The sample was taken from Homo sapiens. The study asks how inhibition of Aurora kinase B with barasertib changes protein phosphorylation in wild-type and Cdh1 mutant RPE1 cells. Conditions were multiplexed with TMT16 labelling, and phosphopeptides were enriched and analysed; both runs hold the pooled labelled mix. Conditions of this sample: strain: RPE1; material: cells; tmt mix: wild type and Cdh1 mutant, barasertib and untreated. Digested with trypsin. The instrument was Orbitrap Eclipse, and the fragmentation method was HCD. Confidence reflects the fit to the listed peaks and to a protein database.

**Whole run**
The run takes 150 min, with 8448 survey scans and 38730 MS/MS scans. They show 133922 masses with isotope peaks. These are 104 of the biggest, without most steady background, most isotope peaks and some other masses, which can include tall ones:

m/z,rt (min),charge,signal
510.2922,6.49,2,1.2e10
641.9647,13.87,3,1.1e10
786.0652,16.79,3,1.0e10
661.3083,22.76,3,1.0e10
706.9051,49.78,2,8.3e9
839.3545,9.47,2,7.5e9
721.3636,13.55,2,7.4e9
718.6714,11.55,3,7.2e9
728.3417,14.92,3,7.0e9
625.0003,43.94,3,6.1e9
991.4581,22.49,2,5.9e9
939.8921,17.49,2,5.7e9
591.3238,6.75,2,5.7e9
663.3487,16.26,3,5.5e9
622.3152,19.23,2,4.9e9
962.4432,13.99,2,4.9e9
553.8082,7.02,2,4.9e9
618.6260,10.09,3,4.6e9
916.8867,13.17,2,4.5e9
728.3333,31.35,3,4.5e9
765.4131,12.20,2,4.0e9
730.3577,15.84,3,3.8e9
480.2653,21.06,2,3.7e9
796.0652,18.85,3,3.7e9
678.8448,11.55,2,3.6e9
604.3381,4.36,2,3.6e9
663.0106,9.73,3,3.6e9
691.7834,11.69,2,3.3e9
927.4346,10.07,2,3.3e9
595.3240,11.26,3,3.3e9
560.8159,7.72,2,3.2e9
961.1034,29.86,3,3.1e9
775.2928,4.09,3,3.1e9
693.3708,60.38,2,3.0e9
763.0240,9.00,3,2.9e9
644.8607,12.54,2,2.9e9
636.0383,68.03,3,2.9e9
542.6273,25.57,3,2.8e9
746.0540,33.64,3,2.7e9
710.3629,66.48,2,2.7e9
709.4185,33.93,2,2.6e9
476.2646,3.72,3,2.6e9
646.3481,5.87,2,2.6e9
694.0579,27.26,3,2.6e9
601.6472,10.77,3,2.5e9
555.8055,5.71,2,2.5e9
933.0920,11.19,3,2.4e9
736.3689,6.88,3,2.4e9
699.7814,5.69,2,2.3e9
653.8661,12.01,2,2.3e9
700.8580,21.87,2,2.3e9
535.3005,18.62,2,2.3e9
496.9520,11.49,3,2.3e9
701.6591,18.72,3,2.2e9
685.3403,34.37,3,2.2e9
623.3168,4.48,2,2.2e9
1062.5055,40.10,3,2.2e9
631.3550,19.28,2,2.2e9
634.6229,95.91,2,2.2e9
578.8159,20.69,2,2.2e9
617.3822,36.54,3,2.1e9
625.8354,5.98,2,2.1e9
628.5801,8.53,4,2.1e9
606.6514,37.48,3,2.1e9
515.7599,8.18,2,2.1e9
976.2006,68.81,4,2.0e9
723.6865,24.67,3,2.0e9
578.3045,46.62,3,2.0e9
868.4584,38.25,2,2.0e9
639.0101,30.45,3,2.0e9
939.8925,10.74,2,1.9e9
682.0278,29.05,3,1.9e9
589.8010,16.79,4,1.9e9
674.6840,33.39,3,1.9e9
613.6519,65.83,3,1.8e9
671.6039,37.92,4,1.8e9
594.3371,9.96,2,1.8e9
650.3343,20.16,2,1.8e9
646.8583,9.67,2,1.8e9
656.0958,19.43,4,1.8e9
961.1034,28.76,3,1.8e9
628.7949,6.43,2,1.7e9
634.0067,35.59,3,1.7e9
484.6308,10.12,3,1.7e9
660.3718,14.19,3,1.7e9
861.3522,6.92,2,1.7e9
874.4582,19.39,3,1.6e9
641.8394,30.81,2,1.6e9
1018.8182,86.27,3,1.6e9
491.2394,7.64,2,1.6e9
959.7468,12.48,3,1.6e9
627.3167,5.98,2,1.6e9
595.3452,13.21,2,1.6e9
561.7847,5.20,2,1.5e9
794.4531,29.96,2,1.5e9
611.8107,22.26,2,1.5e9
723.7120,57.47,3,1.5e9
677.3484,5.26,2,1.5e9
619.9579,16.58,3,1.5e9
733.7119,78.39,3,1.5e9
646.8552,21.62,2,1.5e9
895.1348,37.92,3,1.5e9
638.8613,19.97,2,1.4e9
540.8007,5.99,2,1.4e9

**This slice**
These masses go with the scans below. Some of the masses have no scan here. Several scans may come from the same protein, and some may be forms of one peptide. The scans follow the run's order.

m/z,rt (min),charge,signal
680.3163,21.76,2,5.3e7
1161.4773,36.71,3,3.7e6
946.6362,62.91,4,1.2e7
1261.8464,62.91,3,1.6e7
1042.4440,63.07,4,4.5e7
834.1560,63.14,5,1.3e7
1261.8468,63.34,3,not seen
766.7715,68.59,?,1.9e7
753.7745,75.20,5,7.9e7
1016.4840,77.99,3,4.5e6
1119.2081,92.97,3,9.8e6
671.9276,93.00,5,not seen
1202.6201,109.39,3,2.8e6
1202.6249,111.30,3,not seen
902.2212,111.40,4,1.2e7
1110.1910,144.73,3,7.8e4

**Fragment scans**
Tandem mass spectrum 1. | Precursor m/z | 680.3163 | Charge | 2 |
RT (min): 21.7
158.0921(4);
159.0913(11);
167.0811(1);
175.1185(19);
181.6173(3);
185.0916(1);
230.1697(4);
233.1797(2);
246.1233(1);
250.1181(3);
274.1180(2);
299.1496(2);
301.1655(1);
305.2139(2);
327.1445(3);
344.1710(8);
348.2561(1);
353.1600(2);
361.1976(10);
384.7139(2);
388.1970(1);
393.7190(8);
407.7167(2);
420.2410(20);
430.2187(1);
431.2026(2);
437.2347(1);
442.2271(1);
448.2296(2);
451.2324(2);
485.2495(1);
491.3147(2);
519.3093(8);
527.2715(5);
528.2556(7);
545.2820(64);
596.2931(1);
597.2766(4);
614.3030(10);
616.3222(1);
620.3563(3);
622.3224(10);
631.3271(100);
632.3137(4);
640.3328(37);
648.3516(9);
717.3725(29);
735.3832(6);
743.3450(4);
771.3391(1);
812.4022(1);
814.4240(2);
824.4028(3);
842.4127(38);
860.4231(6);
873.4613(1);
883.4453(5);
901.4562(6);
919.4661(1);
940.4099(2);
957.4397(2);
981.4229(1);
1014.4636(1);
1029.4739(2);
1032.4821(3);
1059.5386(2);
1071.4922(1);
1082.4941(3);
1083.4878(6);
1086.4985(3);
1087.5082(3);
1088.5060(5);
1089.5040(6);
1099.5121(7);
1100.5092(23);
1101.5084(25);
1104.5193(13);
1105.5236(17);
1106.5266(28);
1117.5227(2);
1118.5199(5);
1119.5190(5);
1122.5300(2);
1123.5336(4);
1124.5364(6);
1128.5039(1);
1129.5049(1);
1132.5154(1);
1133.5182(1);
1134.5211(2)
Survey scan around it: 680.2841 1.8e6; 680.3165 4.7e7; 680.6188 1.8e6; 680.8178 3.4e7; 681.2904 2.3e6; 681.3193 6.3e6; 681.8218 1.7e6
Putative peptide: [TMTpro]-DVES[Phospho]PSWR
Estimated confidence: very strong
Source protein: Unconventional myosin-Ic (MYO1C, O00159)
Fragment ions:
m/z 175.1185: y_1
m/z 361.1976: y_2
m/z 448.2296: y_3
m/z 545.2820: y_4
m/z 420.2410: b_1
m/z 519.3093: b_2
m/z 648.3516: b_3
m/z 158.0921: y_1-17
m/z 344.1710: y_2-17
m/z 430.2187: y_3-18
m/z 431.2026: y_3-17
m/z 527.2715: y_4-18
m/z 528.2556: y_4-17
m/z 614.3030: y_5-98
m/z 743.3450: y_6-98
m/z 842.4127: y_7-98
m/z 717.3725: b_4-98
m/z 814.4240: b_5-98
m/z 901.4562: b_6-98
m/z 981.4229: b_6-18
m/z 491.3147: a_2
m/z 620.3563: a_3
m/z 631.3271: precursor-98^2+
m/z 167.0811: internal PS-18
m/z 185.0916: internal PS
m/z 246.1233: internal SW-28
m/z 274.1180: internal SW
m/z 159.0913: imm. W
m/z 305.2139: whole tag

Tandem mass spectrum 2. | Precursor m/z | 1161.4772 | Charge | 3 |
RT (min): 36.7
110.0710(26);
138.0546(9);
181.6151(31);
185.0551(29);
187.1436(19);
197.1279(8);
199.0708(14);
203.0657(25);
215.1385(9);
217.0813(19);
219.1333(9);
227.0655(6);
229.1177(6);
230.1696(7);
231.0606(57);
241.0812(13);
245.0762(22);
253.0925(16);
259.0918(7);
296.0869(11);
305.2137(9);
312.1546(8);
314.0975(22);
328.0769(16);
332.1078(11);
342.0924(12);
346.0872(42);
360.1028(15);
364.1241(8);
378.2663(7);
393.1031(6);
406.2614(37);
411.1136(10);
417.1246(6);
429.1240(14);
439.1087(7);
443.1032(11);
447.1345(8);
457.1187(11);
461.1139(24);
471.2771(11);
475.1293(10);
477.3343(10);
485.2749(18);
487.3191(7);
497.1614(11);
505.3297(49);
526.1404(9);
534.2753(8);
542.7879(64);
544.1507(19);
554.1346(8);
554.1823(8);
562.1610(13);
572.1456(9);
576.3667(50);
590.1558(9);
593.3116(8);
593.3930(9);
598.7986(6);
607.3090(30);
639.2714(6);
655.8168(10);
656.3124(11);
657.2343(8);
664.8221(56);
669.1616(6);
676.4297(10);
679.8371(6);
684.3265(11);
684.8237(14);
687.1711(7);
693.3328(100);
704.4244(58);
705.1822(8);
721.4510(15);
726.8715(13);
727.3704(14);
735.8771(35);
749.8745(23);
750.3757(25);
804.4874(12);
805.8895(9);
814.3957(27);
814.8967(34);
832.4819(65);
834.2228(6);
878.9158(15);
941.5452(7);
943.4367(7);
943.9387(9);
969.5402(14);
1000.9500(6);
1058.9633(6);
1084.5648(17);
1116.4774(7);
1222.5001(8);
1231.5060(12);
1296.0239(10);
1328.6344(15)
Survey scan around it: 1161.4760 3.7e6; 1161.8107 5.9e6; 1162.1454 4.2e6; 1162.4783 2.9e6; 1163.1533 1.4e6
Putative peptide: [TMTpro]-TVAQQHDEDGIEEEDDDDDEIDDDDTIS
Estimated confidence: very strong
Source protein: Transportin-1 (TNPO1, Q92973)
Fragment ions:
m/z 219.1333: y_2
m/z 406.2614: b_1
m/z 505.3297: b_2
m/z 576.3667: b_3
m/z 704.4244: b_4
m/z 832.4819: b_5
m/z 969.5402: b_6
m/z 485.2749: b_6^2+
m/z 1084.5648: b_7
m/z 542.7879: b_7^2+
m/z 607.3090: b_8^2+
m/z 1328.6344: b_9
m/z 664.8221: b_9^2+
m/z 693.3328: b_10^2+
m/z 749.8745: b_11^2+
m/z 814.3957: b_12^2+
m/z 878.9158: b_13^2+
m/z 943.4367: b_14^2+
m/z 1000.9500: b_15^2+
m/z 487.3191: b_2-18
m/z 534.2753: b_7-17^2+
m/z 598.7986: b_8-17^2+
m/z 655.8168: b_9-18^2+
m/z 656.3124: b_9-17^2+
m/z 684.3265: b_10-18^2+
m/z 684.8237: b_10-17^2+
m/z 805.8895: b_12-17^2+
m/z 1222.5001: b_19-17^2+
m/z 378.2663: a_1
m/z 477.3343: a_2
m/z 676.4297: a_4
m/z 804.4874: a_5
m/z 941.5452: a_6
m/z 187.1436: internal TI-28
m/z 197.1279: internal TI-18
m/z 199.0708: internal DT-18
m/z 203.0657: internal DD-28
m/z 215.1385: internal TI
m/z 217.0813: internal DT
m/z 227.0655: internal DE-18
m/z 229.1177: internal ID
m/z 231.0606: internal DD
m/z 241.0812: internal EE-18
m/z 245.0762: internal DE
m/z 253.0925: internal HD
m/z 259.0918: internal EE
m/z 314.0975: internal DDT-18
m/z 332.1078: internal DDT
m/z 342.0924: internal DED-18
m/z 346.0872: internal DDD
m/z 360.1028: internal DED
m/z 417.1246: internal DEDG
m/z 447.1345: internal DDDT
m/z 461.1139: internal DDDD
m/z 475.1293: internal EDDD
m/z 497.1614: internal HDED
m/z 110.0710: imm. H
m/z 305.2137: whole tag
m/z 750.3757: b_11^2+ M+1
m/z 814.8967: b_12^2+ M+1
m/z 943.9387: b_14^2+ M+1

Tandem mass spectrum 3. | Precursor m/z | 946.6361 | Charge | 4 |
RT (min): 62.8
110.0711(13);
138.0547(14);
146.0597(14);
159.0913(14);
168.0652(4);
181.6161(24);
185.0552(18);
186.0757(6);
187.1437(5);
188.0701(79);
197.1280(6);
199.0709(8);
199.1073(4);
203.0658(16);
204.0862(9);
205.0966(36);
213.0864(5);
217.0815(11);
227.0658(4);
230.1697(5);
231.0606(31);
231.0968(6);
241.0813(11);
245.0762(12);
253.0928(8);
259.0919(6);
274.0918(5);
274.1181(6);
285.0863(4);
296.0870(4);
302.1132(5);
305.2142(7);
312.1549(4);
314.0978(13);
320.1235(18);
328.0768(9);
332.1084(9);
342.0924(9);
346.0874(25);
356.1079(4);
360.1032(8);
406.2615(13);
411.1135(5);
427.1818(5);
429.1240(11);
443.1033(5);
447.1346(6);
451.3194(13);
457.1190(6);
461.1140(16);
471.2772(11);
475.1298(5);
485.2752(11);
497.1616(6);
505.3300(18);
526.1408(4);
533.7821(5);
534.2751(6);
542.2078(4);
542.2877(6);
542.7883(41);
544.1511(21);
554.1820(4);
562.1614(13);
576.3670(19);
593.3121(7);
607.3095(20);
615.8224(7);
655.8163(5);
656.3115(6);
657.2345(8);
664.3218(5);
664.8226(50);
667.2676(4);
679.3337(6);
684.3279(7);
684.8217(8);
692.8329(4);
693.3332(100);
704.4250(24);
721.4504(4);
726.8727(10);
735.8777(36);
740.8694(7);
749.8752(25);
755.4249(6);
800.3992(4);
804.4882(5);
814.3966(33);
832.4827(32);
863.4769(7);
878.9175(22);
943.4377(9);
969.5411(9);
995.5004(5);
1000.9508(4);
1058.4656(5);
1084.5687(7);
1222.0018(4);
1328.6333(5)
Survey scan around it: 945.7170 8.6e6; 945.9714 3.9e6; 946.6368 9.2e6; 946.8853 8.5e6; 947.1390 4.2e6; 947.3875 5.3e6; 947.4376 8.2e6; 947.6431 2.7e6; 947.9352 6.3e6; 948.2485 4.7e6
Relative to scan 2, this peptide measures about 301.11 Da heavier. Shared peaks include that scan's b_9, b_9^2+, b_10^2+, b_11^2+, b_12^2+, b_13^2+, b_14^2+ and b_15^2+.
Putative peptide: [TMTpro]-TVAQQHDEDGIEEEDDDDDEIDDDDTISDW
Estimated confidence: very strong
Source protein: Transportin-1 (TNPO1, Q92973)
Fragment ions:
m/z 205.0966: y_1
m/z 320.1235: y_2
m/z 406.2615: b_1
m/z 505.3300: b_2
m/z 576.3670: b_3
m/z 704.4250: b_4
m/z 832.4827: b_5
m/z 969.5411: b_6
m/z 485.2752: b_6^2+
m/z 1084.5687: b_7
m/z 542.7883: b_7^2+
m/z 607.3095: b_8^2+
m/z 1328.6333: b_9
m/z 664.8226: b_9^2+
m/z 693.3332: b_10^2+
m/z 749.8752: b_11^2+
m/z 814.3966: b_12^2+
m/z 878.9175: b_13^2+
m/z 943.4377: b_14^2+
m/z 1000.9508: b_15^2+
m/z 1058.4656: b_16^2+
m/z 302.1132: y_2-18
m/z 533.7821: b_7-18^2+
m/z 534.2751: b_7-17^2+
m/z 655.8163: b_9-18^2+
m/z 656.3115: b_9-17^2+
m/z 684.3279: b_10-18^2+
m/z 684.8217: b_10-17^2+
m/z 740.8694: b_11-18^2+
m/z 1222.0018: b_19-18^2+
m/z 804.4882: a_5
m/z 185.0552: internal SD-18
m/z 199.0709: internal DT-18
m/z 203.0658: internal SD
m/z 217.0815: internal DT
m/z 227.0658: internal DE-18
m/z 231.0606: internal DD
m/z 231.0968: internal EE-28
m/z 241.0813: internal EE-18
m/z 245.0762: internal DE
m/z 253.0928: internal HD
m/z 259.0919: internal EE
m/z 314.0978: internal DDT-18
m/z 332.1084: internal DDT
m/z 342.0924: internal DED-18
m/z 346.0874: internal DDD
m/z 360.1032: internal DED
m/z 447.1346: internal DDDT
m/z 461.1140: internal DDDD
m/z 475.1298: internal EDDD
m/z 497.1616: internal HDED
m/z 110.0711: imm. H
m/z 159.0913: imm. W
m/z 305.2142: whole tag

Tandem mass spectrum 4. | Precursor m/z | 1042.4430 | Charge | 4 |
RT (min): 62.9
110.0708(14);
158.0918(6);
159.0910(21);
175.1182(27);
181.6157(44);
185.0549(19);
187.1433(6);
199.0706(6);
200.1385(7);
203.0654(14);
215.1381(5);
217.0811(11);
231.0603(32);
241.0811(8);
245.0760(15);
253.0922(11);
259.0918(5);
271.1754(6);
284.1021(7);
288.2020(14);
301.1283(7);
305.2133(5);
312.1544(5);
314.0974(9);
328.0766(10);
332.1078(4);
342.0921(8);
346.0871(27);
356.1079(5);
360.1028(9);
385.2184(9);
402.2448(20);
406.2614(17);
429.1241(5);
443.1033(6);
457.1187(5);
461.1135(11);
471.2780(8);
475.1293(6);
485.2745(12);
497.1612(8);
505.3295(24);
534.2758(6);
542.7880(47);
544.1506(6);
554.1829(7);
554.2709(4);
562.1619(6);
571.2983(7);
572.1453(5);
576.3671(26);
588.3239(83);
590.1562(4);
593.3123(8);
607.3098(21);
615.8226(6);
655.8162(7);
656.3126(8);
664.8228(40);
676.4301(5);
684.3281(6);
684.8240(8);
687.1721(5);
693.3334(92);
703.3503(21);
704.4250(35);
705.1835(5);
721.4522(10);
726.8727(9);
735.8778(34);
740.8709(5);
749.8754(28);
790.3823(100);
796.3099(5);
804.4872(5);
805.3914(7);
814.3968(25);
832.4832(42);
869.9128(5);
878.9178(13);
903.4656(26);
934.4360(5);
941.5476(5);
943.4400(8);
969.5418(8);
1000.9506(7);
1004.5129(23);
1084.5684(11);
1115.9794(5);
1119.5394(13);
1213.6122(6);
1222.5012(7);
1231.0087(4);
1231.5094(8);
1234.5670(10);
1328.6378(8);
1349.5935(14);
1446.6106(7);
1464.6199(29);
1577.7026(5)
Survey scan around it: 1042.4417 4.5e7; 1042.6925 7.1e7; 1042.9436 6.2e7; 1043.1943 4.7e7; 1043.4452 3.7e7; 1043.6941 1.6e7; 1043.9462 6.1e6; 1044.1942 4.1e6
Compared with scan 3, this peptide measures about 383.23 Da heavier. Recurring here: scan 3's b_9, b_9^2+, b_10^2+, b_11^2+, b_12^2+, b_13^2+, b_14^2+ and b_15^2+. Moved by the same mass: that scan's y_1 to 588.3239 (y_4 here), y_2 to 703.3503 (y_5 here).
Putative peptide: [TMTpro]-TVAQQHDEDGIEEEDDDDDEIDDDDTISDWNLR
Estimated confidence: very strong
Source protein: Transportin-1 (TNPO1, Q92973)
Fragment ions:
m/z 175.1182: y_1
m/z 288.2020: y_2
m/z 402.2448: y_3
m/z 588.3239: y_4
m/z 703.3503: y_5
m/z 790.3823: y_6
m/z 903.4656: y_7
m/z 1004.5129: y_8
m/z 1119.5394: y_9
m/z 1234.5670: y_10
m/z 1349.5935: y_11
m/z 1464.6199: y_12
m/z 1577.7026: y_13
m/z 406.2614: b_1
m/z 505.3295: b_2
m/z 576.3671: b_3
m/z 704.4250: b_4
m/z 832.4832: b_5
m/z 969.5418: b_6
m/z 485.2745: b_6^2+
m/z 1084.5684: b_7
m/z 542.7880: b_7^2+
m/z 1213.6122: b_8
m/z 607.3098: b_8^2+
m/z 1328.6378: b_9
m/z 664.8228: b_9^2+
m/z 693.3334: b_10^2+
m/z 749.8754: b_11^2+
m/z 814.3968: b_12^2+
m/z 878.9178: b_13^2+
m/z 943.4400: b_14^2+
m/z 1000.9506: b_15^2+
m/z 1115.9794: b_17^2+
m/z 1231.0087: b_19^2+
m/z 158.0918: y_1-17
m/z 271.1754: y_2-17
m/z 385.2184: y_3-17
m/z 571.2983: y_4-17
m/z 1446.6106: y_12-18
m/z 534.2758: b_7-17^2+
m/z 655.8162: b_9-18^2+
m/z 656.3126: b_9-17^2+
m/z 684.3281: b_10-18^2+
m/z 684.8240: b_10-17^2+
m/z 740.8709: b_11-18^2+
m/z 805.3914: b_12-18^2+
m/z 869.9128: b_13-18^2+
m/z 934.4360: b_14-18^2+
m/z 1222.5012: b_19-17^2+
m/z 676.4301: a_4
m/z 804.4872: a_5
m/z 941.5476: a_6
m/z 185.0549: internal SD-18
m/z 187.1433: internal TI-28
m/z 199.0706: internal DT-18
m/z 203.0654: internal SD
m/z 215.1381: internal TI
m/z 217.0811: internal DT
m/z 231.0603: internal DD
m/z 241.0811: internal EE-18
m/z 245.0760: internal DE
m/z 253.0922: internal HD
m/z 259.0918: internal EE
m/z 301.1283: internal WN
m/z 314.0974: internal DDT-18
m/z 332.1078: internal DDT
m/z 342.0921: internal DED-18
m/z 346.0871: internal DDD
m/z 360.1028: internal DED
m/z 461.1135: internal DDDD
m/z 475.1293: internal EDDD
m/z 497.1612: internal HDED
m/z 110.0708: imm. H
m/z 159.0910: imm. W
m/z 305.2133: whole tag
m/z 1231.5094: b_19^2+ M+1

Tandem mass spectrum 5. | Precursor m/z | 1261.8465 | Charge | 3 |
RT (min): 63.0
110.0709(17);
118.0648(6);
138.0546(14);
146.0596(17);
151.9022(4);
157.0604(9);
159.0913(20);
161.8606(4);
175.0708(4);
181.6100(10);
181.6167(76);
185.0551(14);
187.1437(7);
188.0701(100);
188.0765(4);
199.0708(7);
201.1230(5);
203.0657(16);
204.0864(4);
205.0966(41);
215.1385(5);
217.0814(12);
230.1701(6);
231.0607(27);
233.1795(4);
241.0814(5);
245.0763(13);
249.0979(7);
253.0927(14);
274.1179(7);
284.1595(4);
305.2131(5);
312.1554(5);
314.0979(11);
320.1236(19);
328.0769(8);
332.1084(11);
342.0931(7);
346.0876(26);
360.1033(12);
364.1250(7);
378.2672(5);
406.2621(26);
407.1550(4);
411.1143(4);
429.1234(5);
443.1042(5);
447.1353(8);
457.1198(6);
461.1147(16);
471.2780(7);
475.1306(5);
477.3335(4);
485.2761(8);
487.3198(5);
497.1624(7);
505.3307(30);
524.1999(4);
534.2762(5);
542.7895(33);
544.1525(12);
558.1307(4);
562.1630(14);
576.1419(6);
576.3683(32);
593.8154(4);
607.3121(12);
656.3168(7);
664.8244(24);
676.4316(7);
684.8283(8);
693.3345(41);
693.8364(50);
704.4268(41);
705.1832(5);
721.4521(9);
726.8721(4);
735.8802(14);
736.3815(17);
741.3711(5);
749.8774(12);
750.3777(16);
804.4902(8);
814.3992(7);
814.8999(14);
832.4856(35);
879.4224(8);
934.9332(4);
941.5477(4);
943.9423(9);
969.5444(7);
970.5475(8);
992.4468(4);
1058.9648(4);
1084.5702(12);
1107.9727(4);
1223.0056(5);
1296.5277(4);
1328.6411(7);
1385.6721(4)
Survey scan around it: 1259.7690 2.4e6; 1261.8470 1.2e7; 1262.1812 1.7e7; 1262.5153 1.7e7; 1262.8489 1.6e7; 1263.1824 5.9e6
The same neutral mass as scan 3, in a different charge state and at about the same time. Recurring here: that scan's b_8^2+, b_9, b_9^2+, b_10^2+, b_11^2+, b_12^2+, y_1 and y_2.
Putative peptide: [TMTpro]-TVAQQHDEDGIEEEDDDDDEIDDDDTISDW
Estimated confidence: very strong
Source protein: Transportin-1 (TNPO1, Q92973)
Fragment ions:
m/z 205.0966: y_1
m/z 320.1236: y_2
m/z 407.1550: y_3
m/z 406.2621: b_1
m/z 505.3307: b_2
m/z 576.3683: b_3
m/z 704.4268: b_4
m/z 832.4856: b_5
m/z 969.5444: b_6
m/z 485.2761: b_6^2+
m/z 1084.5702: b_7
m/z 542.7895: b_7^2+
m/z 607.3121: b_8^2+
m/z 1328.6411: b_9
m/z 664.8244: b_9^2+
m/z 1385.6721: b_10
m/z 693.3345: b_10^2+
m/z 749.8774: b_11^2+
m/z 814.3992: b_12^2+
m/z 487.3198: b_2-18
m/z 534.2762: b_7-17^2+
m/z 656.3168: b_9-17^2+
m/z 684.8283: b_10-17^2+
m/z 741.3711: b_11-17^2+
m/z 934.9332: b_14-17^2+
m/z 992.4468: b_15-17^2+
m/z 378.2672: a_1
m/z 477.3335: a_2
m/z 676.4316: a_4
m/z 804.4902: a_5
m/z 941.5477: a_6
m/z 314.0979: internal DDT-18
m/z 332.1084: internal DDT
m/z 342.0931: internal DED-18
m/z 346.0876: internal DDD
m/z 360.1033: internal DED
m/z 447.1353: internal DDDT
m/z 461.1147: internal DDDD
m/z 475.1306: internal EDDD
m/z 497.1624: internal HDED
m/z 110.0709: imm. H
m/z 159.0913: imm. W
m/z 305.2131: whole tag
m/z 693.8364: b_10^2+ M+1
m/z 750.3777: b_11^2+ M+1
m/z 970.5475: b_6 M+1

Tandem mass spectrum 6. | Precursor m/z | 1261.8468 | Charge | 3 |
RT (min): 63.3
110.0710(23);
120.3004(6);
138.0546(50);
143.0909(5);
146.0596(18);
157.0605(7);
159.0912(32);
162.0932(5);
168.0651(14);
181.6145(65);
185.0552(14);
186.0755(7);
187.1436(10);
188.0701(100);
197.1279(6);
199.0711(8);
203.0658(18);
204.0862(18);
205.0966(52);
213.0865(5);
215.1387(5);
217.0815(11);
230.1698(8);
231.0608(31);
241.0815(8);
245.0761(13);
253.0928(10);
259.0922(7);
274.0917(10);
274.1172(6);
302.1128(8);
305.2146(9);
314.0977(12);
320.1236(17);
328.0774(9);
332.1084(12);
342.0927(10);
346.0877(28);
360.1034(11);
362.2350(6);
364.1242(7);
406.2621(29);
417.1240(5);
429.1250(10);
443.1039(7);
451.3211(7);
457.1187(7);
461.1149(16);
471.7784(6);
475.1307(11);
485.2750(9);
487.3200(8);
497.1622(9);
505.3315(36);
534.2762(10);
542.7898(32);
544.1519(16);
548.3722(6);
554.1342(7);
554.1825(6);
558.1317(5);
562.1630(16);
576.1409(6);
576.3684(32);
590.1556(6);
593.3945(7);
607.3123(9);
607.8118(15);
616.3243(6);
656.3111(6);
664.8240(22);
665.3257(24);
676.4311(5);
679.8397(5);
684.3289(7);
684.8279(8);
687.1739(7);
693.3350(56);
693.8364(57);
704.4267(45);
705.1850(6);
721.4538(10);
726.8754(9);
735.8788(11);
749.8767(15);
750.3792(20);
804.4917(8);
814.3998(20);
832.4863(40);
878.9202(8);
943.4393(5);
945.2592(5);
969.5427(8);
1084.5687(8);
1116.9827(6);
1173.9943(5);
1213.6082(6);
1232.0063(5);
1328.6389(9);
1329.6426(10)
Same precursor as scan 5 and at about the same time. Recurring here: scan 5's b_8^2+, b_9, b_9^2+, b_10^2+, b_11^2+, b_12^2+, y_1 and y_2.
Putative peptide: [TMTpro]-TVAQQHDEDGIEEEDDDDDEIDDDDTISDW
Estimated confidence: very strong
Source protein: Transportin-1 (TNPO1, Q92973)
Fragment ions:
m/z 205.0966: y_1
m/z 320.1236: y_2
m/z 406.2621: b_1
m/z 505.3315: b_2
m/z 576.3684: b_3
m/z 704.4267: b_4
m/z 832.4863: b_5
m/z 969.5427: b_6
m/z 485.2750: b_6^2+
m/z 1084.5687: b_7
m/z 542.7898: b_7^2+
m/z 1213.6082: b_8
m/z 607.3123: b_8^2+
m/z 1328.6389: b_9
m/z 664.8240: b_9^2+
m/z 693.3350: b_10^2+
m/z 749.8767: b_11^2+
m/z 814.3998: b_12^2+
m/z 878.9202: b_13^2+
m/z 943.4393: b_14^2+
m/z 302.1128: y_2-18
m/z 487.3200: b_2-18
m/z 534.2762: b_7-17^2+
m/z 656.3111: b_9-17^2+
m/z 684.3289: b_10-18^2+
m/z 684.8279: b_10-17^2+
m/z 548.3722: a_3
m/z 676.4311: a_4
m/z 804.4917: a_5
m/z 314.0977: internal DDT-18
m/z 332.1084: internal DDT
m/z 342.0927: internal DED-18
m/z 346.0877: internal DDD
m/z 360.1034: internal DED
m/z 417.1240: internal DEDG
m/z 461.1149: internal DDDD
m/z 475.1307: internal EDDD
m/z 497.1622: internal HDED
m/z 110.0710: imm. H
m/z 159.0912: imm. W
m/z 305.2146: whole tag
m/z 665.3257: b_9^2+ M+1
m/z 693.8364: b_10^2+ M+1
m/z 750.3792: b_11^2+ M+1
m/z 1329.6426: b_9 M+1

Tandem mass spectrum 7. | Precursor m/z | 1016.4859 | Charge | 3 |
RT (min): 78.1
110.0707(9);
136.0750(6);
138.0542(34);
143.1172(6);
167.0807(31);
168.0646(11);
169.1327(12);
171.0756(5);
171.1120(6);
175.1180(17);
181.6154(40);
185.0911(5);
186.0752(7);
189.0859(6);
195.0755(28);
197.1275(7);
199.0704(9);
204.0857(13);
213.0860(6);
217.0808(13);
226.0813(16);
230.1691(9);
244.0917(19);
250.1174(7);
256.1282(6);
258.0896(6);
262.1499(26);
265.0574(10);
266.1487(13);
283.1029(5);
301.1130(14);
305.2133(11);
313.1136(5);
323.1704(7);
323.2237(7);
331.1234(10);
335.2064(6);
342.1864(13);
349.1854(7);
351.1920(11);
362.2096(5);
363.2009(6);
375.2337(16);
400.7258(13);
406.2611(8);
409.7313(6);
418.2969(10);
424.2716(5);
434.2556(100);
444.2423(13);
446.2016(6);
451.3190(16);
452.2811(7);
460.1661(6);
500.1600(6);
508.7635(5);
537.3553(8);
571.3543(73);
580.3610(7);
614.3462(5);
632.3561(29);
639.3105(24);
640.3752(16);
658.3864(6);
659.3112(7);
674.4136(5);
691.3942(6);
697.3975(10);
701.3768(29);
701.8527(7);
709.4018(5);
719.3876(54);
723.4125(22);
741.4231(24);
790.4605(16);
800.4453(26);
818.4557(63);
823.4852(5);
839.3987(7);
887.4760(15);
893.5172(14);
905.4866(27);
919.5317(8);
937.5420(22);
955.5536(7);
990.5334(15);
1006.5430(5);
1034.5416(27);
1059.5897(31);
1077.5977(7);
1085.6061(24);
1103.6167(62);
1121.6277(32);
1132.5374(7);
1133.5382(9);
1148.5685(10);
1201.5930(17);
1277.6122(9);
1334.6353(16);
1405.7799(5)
Putative peptide: [TMTpro]-EPTSVSENEGISTIPS[Phospho]PVTS[Phospho]PVLSR
Estimated confidence: very weak
Also possible: [TMTpro]-EPTSVSENEGIST[Phospho]IPSPVTS[Phospho]PVLSR - very weak; [TMTpro]-EPTSVSENEGIS[Phospho]TIPSPVTS[Phospho]PVLSR - very weak; [TMTpro]-EPTSVSENEGISTIPS[Phospho]PVT[Phospho]SPVLSR - very weak
Source protein: Phospholipase DDHD1 (DDHD1, Q8NEL9)
Fragment ions, taking the likeliest candidate:
m/z 175.1180: y_1
m/z 262.1499: y_2
m/z 375.2337: y_3
m/z 571.3543: y_5
m/z 839.3987: y_7
m/z 434.2556: b_1
m/z 632.3561: b_3
m/z 719.3876: b_4
m/z 818.4557: b_5
m/z 905.4866: b_6
m/z 1148.5685: b_8
m/z 1277.6122: b_9
m/z 1334.6353: b_10
m/z 640.3752: y_6-98
m/z 741.4231: y_7-98
m/z 937.5420: y_9-98
m/z 1201.5930: y_11-98
m/z 614.3462: b_3-18
m/z 701.3768: b_4-18
m/z 800.4453: b_5-18
m/z 887.4760: b_6-18
m/z 406.2611: a_1
m/z 691.3942: a_4
m/z 790.4605: a_5
m/z 143.1172: internal GI-28
m/z 169.1327: internal PV-28
m/z 171.0756: internal TS-18
m/z 171.1120: internal GI
m/z 189.0859: internal TS
m/z 197.1275: internal PV
m/z 199.0704: internal SE-18
m/z 217.0808: internal SE
m/z 226.0813: internal EN-18
m/z 244.0917: internal EN
m/z 265.0574: internal PS[Phospho]
m/z 283.1029: internal NEG-18
m/z 301.1130: internal NEG
m/z 313.1136: internal SEN-18
m/z 331.1234: internal SEN
m/z 460.1661: internal SENE
m/z 305.2133: whole tag

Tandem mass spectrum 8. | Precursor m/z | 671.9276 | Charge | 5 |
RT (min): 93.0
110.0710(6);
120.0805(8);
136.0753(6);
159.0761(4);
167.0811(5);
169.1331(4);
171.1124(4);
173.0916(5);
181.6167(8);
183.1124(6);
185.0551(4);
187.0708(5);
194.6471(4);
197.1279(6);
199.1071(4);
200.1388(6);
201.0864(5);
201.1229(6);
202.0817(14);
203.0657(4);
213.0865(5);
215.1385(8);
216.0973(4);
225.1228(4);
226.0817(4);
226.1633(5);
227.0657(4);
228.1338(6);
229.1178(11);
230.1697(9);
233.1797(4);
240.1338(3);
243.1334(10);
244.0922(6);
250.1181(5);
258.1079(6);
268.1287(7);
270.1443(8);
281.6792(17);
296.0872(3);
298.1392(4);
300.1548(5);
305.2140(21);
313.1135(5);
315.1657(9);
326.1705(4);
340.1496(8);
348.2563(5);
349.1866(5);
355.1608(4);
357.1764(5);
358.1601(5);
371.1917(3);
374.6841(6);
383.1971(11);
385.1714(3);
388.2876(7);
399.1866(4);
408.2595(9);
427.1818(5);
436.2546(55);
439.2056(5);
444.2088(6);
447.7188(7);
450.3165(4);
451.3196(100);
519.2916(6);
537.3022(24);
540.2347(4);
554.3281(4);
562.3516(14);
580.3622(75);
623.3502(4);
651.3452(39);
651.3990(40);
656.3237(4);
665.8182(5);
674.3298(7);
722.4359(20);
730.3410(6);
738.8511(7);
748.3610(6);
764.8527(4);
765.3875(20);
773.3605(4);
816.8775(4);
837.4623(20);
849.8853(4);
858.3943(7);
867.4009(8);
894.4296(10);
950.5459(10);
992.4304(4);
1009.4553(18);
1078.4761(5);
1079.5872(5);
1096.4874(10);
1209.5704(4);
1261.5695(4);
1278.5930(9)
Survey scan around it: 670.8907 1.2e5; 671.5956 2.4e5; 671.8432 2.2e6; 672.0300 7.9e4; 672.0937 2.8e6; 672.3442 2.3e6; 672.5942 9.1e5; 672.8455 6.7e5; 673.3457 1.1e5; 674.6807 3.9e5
Putative peptide: [TMTpro]-MTNNEDSLS[Phospho]PTSSTLSNLELDAAEK[TMTpro]
Estimated confidence: strong
Source protein: Myocardin-related transcription factor B (MRTFB, Q9ULH7)
Fragment ions:
m/z 451.3196: y_1
m/z 226.1633: y_1^2+
m/z 580.3622: y_2
m/z 651.3990: y_3
m/z 722.4359: y_4
m/z 837.4623: y_5
m/z 950.5459: y_6
m/z 1079.5872: y_7
m/z 436.2546: b_1
m/z 537.3022: b_2
m/z 651.3452: b_3
m/z 765.3875: b_4
m/z 894.4296: b_5
m/z 1009.4553: b_6
m/z 1096.4874: b_7
m/z 1209.5704: b_8
m/z 562.3516: y_2-18
m/z 281.6792: y_2-18^2+
m/z 519.2916: b_2-18
m/z 748.3610: b_4-17
m/z 992.4304: b_6-17
m/z 1078.4761: b_7-18
m/z 1278.5930: b_9-98
m/z 408.2595: a_1
m/z 623.3502: a_3
m/z 159.0761: internal DA-28
m/z 171.1124: internal PT-28
m/z 173.0916: internal AE-28
m/z 183.1124: internal SL-18
m/z 185.0551: internal DS-18
m/z 187.0708: internal DA
m/z 197.1279: internal TL-18
m/z 199.1071: internal PT
m/z 200.1388: internal NL-28
m/z 201.0864: internal AE
m/z 201.1229: internal SL
m/z 202.0817: internal SN
m/z 203.0657: internal DS
m/z 215.1385: internal TL
m/z 216.0973: internal TN
m/z 225.1228: internal LE-18
m/z 226.0817: internal NE-18
m/z 228.1338: internal NL
m/z 229.1178: internal LD
m/z 243.1334: internal LE
m/z 244.0922: internal NE
m/z 258.1079: internal DAA
m/z 300.1548: internal LDA
m/z 315.1657: internal LSN
m/z 340.1496: internal ELD-18
m/z 357.1764: internal NLE
m/z 358.1601: internal ELD
m/z 371.1917: internal LDAA
m/z 444.2088: internal SNLE
m/z 305.2140: whole tag

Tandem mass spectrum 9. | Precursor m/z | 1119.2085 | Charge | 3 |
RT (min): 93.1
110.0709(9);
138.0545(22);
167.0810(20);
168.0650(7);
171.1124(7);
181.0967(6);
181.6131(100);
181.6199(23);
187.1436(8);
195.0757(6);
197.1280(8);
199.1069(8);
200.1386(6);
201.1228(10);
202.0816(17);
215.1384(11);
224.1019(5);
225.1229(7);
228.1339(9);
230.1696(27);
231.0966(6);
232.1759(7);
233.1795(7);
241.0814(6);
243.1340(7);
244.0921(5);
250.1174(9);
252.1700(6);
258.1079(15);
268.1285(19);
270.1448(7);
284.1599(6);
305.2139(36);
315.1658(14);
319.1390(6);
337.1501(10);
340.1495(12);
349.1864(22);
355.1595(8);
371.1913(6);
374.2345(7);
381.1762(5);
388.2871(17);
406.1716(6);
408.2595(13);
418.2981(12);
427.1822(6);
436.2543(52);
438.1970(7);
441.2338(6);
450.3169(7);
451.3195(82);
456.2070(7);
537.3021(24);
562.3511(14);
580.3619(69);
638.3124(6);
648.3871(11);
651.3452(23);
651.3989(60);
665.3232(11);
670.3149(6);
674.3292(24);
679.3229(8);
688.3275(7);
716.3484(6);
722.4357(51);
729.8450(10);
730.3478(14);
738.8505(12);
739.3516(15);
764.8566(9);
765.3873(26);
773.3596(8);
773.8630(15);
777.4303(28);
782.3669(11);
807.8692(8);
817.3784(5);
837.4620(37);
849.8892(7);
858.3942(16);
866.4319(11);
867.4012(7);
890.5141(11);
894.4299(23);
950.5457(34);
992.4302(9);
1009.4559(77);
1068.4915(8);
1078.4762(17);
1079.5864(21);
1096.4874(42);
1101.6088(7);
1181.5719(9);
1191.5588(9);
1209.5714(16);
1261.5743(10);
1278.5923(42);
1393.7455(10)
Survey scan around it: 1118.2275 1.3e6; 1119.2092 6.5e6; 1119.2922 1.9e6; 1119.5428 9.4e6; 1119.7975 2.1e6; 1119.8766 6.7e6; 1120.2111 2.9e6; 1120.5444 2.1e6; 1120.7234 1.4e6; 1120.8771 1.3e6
Same neutral mass as scan 8, in a different charge state and at about the same time. Recurring here: that scan's b_8, y_1, y_2, y_3, y_4, y_5, y_6 and y_7.
Putative peptide: [TMTpro]-MTNNEDSLS[Phospho]PTSSTLSNLELDAAEK[TMTpro]
Estimated confidence: strong
Source protein: Myocardin-related transcription factor B (MRTFB, Q9ULH7)
Fragment ions:
m/z 451.3195: y_1
m/z 580.3619: y_2
m/z 651.3989: y_3
m/z 722.4357: y_4
m/z 837.4620: y_5
m/z 950.5457: y_6
m/z 1079.5864: y_7
m/z 1393.7455: y_10
m/z 436.2543: b_1
m/z 537.3021: b_2
m/z 651.3452: b_3
m/z 765.3873: b_4
m/z 894.4299: b_5
m/z 1009.4559: b_6
m/z 1096.4874: b_7
m/z 1209.5714: b_8
m/z 562.3511: y_2-18
m/z 992.4302: b_6-17
m/z 1078.4762: b_7-18
m/z 1191.5588: b_8-18
m/z 1278.5923: b_9-98
m/z 408.2595: a_1
m/z 866.4319: a_5
m/z 1068.4915: a_7
m/z 1181.5719: a_8
m/z 171.1124: internal PT-28
m/z 181.0967: internal PT-18
m/z 187.1436: internal TL-28
m/z 197.1280: internal TL-18
m/z 199.1069: internal PT
m/z 200.1386: internal NL-28
m/z 201.1228: internal SL
m/z 202.0816: internal SN
m/z 215.1384: internal TL
m/z 225.1229: internal LE-18
m/z 228.1339: internal NL
m/z 243.1340: internal LE
m/z 244.0921: internal NE
m/z 258.1079: internal DAA
m/z 315.1658: internal LSN
m/z 371.1913: internal LDAA
m/z 305.2139: whole tag

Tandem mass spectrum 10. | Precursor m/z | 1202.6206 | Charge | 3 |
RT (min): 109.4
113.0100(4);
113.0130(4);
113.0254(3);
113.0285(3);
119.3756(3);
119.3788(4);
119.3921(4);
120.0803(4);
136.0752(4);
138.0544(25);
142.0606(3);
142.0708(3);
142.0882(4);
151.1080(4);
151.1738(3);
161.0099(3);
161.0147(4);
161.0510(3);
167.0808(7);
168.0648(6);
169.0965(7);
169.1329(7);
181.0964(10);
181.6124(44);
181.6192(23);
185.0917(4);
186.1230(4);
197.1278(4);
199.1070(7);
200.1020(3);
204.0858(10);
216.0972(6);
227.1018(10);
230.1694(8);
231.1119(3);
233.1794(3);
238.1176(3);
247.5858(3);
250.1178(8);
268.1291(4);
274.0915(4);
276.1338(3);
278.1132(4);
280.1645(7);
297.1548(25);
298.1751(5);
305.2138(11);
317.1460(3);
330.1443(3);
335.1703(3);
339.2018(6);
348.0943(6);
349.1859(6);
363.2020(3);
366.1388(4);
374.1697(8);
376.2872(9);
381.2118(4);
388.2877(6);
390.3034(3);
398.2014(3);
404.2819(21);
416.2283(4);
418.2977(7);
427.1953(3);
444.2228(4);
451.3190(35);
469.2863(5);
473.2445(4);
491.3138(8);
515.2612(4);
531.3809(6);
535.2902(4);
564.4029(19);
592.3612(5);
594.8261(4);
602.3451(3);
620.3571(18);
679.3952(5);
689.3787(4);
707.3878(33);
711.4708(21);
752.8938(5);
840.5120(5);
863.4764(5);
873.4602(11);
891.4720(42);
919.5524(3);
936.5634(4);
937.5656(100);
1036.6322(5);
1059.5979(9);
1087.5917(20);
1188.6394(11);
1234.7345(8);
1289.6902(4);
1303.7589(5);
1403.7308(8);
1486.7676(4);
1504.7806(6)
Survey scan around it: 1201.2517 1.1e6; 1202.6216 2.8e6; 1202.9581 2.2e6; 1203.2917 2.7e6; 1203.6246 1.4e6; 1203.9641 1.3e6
Putative peptide: [TMTpro]-VSESPSPVTTNTPAQFASVS[Phospho]PTVPEFLK[TMTpro]
Estimated confidence: strong
Source protein: Myocardin-related transcription factor B (MRTFB, Q9ULH7)
Fragment ions:
m/z 451.3190: y_1
m/z 564.4029: y_2
m/z 711.4708: y_3
m/z 840.5120: y_4
m/z 937.5656: y_5
m/z 469.2863: y_5^2+
m/z 1036.6322: y_6
m/z 1234.7345: y_8
m/z 404.2819: b_1
m/z 491.3138: b_2
m/z 620.3571: b_3
m/z 707.3878: b_4
m/z 891.4720: b_6
m/z 1087.5917: b_8
m/z 1188.6394: b_9
m/z 1289.6902: b_10
m/z 1403.7308: b_11
m/z 1504.7806: b_12
m/z 919.5524: y_5-18
m/z 1303.7589: y_9-98
m/z 602.3451: b_3-18
m/z 689.3787: b_4-18
m/z 873.4602: b_6-18
m/z 1486.7676: b_12-18
m/z 376.2872: a_1
m/z 592.3612: a_3
m/z 679.3952: a_4
m/z 863.4764: a_6
m/z 1059.5979: a_8
m/z 167.0808: internal SP-18
m/z 169.0965: internal PA
m/z 169.1329: internal PV-28
m/z 181.0964: internal TP-18
m/z 185.0917: internal SP
m/z 197.1278: internal PV
m/z 199.1070: internal TP
m/z 200.1020: internal AQ
m/z 216.0972: internal TN
m/z 227.1018: internal PE
m/z 276.1338: internal QF
m/z 280.1645: internal PVT-18
m/z 297.1548: internal PAQ
m/z 298.1751: internal PVT
m/z 317.1460: internal TTN
m/z 374.1697: internal PEF
m/z 381.2118: internal PSPV
m/z 398.2014: internal TPAQ
m/z 444.2228: internal PAQF
m/z 515.2612: internal PAQFA
m/z 120.0803: imm. F
m/z 305.2138: whole tag

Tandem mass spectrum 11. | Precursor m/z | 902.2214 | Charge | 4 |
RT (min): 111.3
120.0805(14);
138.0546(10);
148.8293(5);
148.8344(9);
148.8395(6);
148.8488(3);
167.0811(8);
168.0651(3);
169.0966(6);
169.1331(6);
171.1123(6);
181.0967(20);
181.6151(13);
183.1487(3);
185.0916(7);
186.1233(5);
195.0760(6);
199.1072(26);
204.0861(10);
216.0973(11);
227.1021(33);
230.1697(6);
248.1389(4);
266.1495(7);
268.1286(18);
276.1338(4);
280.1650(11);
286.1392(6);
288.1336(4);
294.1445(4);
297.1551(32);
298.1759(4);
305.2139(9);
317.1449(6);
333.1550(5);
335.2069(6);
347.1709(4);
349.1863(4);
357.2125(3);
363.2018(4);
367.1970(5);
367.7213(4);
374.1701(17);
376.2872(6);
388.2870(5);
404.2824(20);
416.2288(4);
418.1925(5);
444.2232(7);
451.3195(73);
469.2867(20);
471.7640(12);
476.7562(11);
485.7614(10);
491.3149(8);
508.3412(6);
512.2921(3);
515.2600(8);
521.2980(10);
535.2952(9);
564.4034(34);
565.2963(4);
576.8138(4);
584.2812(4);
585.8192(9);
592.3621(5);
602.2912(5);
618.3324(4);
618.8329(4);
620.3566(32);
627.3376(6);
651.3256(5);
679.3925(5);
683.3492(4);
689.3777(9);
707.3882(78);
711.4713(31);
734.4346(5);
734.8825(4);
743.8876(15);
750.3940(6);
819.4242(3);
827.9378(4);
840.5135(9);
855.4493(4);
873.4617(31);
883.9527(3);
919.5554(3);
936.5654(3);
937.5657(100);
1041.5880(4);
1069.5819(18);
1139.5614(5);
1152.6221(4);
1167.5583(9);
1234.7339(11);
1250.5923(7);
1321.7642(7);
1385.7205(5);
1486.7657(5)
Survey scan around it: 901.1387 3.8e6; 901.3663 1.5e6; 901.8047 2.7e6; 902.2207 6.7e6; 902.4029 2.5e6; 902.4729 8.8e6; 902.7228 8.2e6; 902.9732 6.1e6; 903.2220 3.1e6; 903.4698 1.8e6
The same neutral mass as scan 10, at another charge, but 2 min later. A modification may sit on another residue here, which would move the fragments between the two sites. Shared peaks include that scan's b_4, y_1, y_2, y_3, y_4, y_5, y_5^2+ and y_8.
Putative peptide: [TMTpro]-VSESPS[Phospho]PVTTNTPAQFASVSPTVPEFLK[TMTpro]
Estimated confidence: very strong
Source protein: Myocardin-related transcription factor B (MRTFB, Q9ULH7)
Fragment ions:
m/z 451.3195: y_1
m/z 564.4034: y_2
m/z 711.4713: y_3
m/z 840.5135: y_4
m/z 937.5657: y_5
m/z 469.2867: y_5^2+
m/z 1234.7339: y_8
m/z 1321.7642: y_9
m/z 404.2824: b_1
m/z 491.3149: b_2
m/z 620.3566: b_3
m/z 707.3882: b_4
m/z 1167.5583: b_8
m/z 919.5554: y_5-18
m/z 689.3777: b_4-18
m/z 873.4617: b_6-98
m/z 1069.5819: b_8-98
m/z 1250.5923: b_9-18
m/z 1385.7205: b_11-98
m/z 1486.7657: b_12-98
m/z 376.2872: a_1
m/z 592.3621: a_3
m/z 679.3925: a_4
m/z 1139.5614: a_8
m/z 167.0811: internal SP-18
m/z 169.0966: internal PA
m/z 171.1123: internal TP-28
m/z 181.0967: internal TP-18
m/z 185.0916: internal SP
m/z 199.1072: internal TP
m/z 216.0973: internal TN
m/z 227.1021: internal PE
m/z 248.1389: internal QF-28
m/z 268.1286: internal SPT-18
m/z 276.1338: internal QF
m/z 280.1650: internal PVT-18
m/z 286.1392: internal SPT
m/z 297.1551: internal PAQ
m/z 298.1759: internal PVT
m/z 317.1449: internal TTN
m/z 347.1709: internal AQF
m/z 374.1701: internal PEF
m/z 418.1925: internal TTNT
m/z 444.2232: internal PAQF
m/z 515.2600: internal PAQFA
m/z 602.2912: internal PAQFAS
m/z 120.0805: imm. F
m/z 305.2139: whole tag

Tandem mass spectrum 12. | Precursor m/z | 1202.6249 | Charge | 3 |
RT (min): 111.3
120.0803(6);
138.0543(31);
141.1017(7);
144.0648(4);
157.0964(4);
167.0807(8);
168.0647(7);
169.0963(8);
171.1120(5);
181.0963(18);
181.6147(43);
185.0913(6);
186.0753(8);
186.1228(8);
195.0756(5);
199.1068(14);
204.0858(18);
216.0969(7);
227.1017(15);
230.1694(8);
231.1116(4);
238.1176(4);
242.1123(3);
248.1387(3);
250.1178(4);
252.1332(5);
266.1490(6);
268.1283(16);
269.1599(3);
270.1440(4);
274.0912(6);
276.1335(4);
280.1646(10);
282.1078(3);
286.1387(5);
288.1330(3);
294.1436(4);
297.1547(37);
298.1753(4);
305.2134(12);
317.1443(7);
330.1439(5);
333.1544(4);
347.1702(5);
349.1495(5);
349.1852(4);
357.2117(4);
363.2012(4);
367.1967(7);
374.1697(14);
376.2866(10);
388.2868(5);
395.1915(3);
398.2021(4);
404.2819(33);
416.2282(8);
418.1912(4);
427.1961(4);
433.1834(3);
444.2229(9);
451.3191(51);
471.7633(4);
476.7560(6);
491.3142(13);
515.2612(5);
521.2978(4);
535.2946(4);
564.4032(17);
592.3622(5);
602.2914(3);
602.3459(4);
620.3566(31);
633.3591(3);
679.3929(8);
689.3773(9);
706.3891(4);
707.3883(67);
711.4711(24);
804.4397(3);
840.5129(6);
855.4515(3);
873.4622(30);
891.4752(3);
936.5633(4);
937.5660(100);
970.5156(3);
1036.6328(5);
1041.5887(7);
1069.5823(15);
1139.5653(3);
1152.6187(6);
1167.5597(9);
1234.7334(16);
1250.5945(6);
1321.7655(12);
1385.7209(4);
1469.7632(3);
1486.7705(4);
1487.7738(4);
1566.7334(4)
The same neutral mass as scan 11, at another charge and at about the same time. Shared peaks include that scan's b_8, y_1, y_2, y_3, y_4, y_5, y_8 and y_9.
Putative peptide: [TMTpro]-VSESPS[Phospho]PVTTNTPAQFASVSPTVPEFLK[TMTpro]
Estimated confidence: very strong
Source protein: Myocardin-related transcription factor B (MRTFB, Q9ULH7)
Fragment ions:
m/z 451.3191: y_1
m/z 564.4032: y_2
m/z 711.4711: y_3
m/z 840.5129: y_4
m/z 937.5660: y_5
m/z 1036.6328: y_6
m/z 1234.7334: y_8
m/z 1321.7655: y_9
m/z 404.2819: b_1
m/z 491.3142: b_2
m/z 620.3566: b_3
m/z 707.3883: b_4
m/z 804.4397: b_5
m/z 1167.5597: b_8
m/z 602.3459: b_3-18
m/z 689.3773: b_4-18
m/z 873.4622: b_6-98
m/z 970.5156: b_7-98
m/z 1069.5823: b_8-98
m/z 1250.5945: b_9-18
m/z 1385.7209: b_11-98
m/z 1486.7705: b_12-98
m/z 1566.7334: b_12-18
m/z 376.2866: a_1
m/z 592.3622: a_3
m/z 679.3929: a_4
m/z 1139.5653: a_8
m/z 141.1017: internal PA-28
m/z 157.0964: internal SP-28
m/z 167.0807: internal SP-18
m/z 169.0963: internal PA
m/z 171.1120: internal TP-28
m/z 181.0963: internal TP-18
m/z 185.0913: internal SP
m/z 199.1068: internal TP
m/z 216.0969: internal TN
m/z 227.1017: internal PE
m/z 248.1387: internal QF-28
m/z 252.1332: internal TPA-18
m/z 268.1283: internal SPT-18
m/z 270.1440: internal TPA
m/z 276.1335: internal QF
m/z 280.1646: internal PVT-18
m/z 286.1387: internal SPT
m/z 297.1547: internal PAQ
m/z 298.1753: internal PVT
m/z 317.1443: internal TTN
m/z 347.1702: internal AQF
m/z 374.1697: internal PEF
m/z 398.2021: internal TPAQ
m/z 418.1912: internal TTNT
m/z 444.2229: internal PAQF
m/z 515.2612: internal PAQFA
m/z 602.2914: internal PAQFAS
m/z 120.0803: imm. F
m/z 305.2134: whole tag
m/z 1487.7738: b_12-98 M+1

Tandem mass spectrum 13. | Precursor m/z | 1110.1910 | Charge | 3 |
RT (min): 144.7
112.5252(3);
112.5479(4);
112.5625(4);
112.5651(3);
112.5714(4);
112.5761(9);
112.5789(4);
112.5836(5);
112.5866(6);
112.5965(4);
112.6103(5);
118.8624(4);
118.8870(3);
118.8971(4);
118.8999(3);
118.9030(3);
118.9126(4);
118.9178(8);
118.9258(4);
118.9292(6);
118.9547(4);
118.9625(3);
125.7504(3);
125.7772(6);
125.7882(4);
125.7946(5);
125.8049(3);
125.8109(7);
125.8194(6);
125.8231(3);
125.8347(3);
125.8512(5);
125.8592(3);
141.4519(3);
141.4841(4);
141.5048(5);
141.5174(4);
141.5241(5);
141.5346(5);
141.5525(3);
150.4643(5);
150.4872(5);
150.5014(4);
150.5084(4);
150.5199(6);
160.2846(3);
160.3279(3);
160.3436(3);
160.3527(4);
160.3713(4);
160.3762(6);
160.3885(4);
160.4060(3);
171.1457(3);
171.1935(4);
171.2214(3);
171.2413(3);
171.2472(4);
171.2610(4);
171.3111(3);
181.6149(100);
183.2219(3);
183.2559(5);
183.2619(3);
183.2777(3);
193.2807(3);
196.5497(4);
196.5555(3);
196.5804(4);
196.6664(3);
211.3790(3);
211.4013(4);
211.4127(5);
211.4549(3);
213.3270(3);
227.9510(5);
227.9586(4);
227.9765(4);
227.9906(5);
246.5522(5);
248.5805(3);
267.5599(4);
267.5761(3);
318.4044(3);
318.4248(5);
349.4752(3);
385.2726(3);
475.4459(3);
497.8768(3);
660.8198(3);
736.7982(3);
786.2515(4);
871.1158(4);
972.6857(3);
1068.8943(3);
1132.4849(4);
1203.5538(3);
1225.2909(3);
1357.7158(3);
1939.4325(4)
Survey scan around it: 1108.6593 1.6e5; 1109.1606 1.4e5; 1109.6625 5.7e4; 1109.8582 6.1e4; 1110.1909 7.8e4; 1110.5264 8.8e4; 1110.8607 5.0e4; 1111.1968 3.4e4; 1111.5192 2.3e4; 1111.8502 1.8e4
Putative peptide: unknown

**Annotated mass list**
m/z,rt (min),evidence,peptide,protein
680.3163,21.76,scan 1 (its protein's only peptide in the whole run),[TMTpro]-DVES[Phospho]PSWR,MYO1C (rests on one peptide)
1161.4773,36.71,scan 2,[TMTpro]-TVAQQHDEDGIEEEDDDDDEIDDDDTIS,TNPO1
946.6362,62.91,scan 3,[TMTpro]-TVAQQHDEDGIEEEDDDDDEIDDDDTISDW,TNPO1
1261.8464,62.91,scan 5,[TMTpro]-TVAQQHDEDGIEEEDDDDDEIDDDDTISDW,TNPO1
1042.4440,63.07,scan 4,[TMTpro]-TVAQQHDEDGIEEEDDDDDEIDDDDTISDWNLR,TNPO1
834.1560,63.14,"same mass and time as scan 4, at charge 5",[TMTpro]-TVAQQHDEDGIEEEDDDDDEIDDDDTISDWNLR,TNPO1
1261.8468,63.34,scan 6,[TMTpro]-TVAQQHDEDGIEEEDDDDDEIDDDDTISDW,TNPO1
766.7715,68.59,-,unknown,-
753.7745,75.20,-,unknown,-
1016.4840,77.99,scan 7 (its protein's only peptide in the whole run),[TMTpro]-EPTSVSENEGISTIPS[Phospho]PVTS[Phospho]PVLSR (site uncertain),DDHD1 (rests on one peptide)
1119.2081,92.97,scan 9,[TMTpro]-MTNNEDSLS[Phospho]PTSSTLSNLELDAAEK[TMTpro],MRTFB
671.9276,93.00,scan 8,[TMTpro]-MTNNEDSLS[Phospho]PTSSTLSNLELDAAEK[TMTpro],MRTFB
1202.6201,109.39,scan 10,[TMTpro]-VSESPSPVTTNTPAQFASVS[Phospho]PTVPEFLK[TMTpro],MRTFB
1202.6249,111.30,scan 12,[TMTpro]-VSESPS[Phospho]PVTTNTPAQFASVSPTVPEFLK[TMTpro],MRTFB
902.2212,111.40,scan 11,[TMTpro]-VSESPS[Phospho]PVTTNTPAQFASVSPTVPEFLK[TMTpro],MRTFB
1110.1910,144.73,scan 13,unknown,-

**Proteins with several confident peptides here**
- Scans 2, 3, 4, 5 and 6: 3 peptides of Transportin-1 (TNPO1, Q92973). These scans cover residues 352-384 of its 898 residues.
- Scans 8, 9, 10, 11 and 12: 2 peptides of Myocardin-related transcription factor B (MRTFB, Q9ULH7). These scans cover residues 206-233 and 535-559 of its 1088 residues.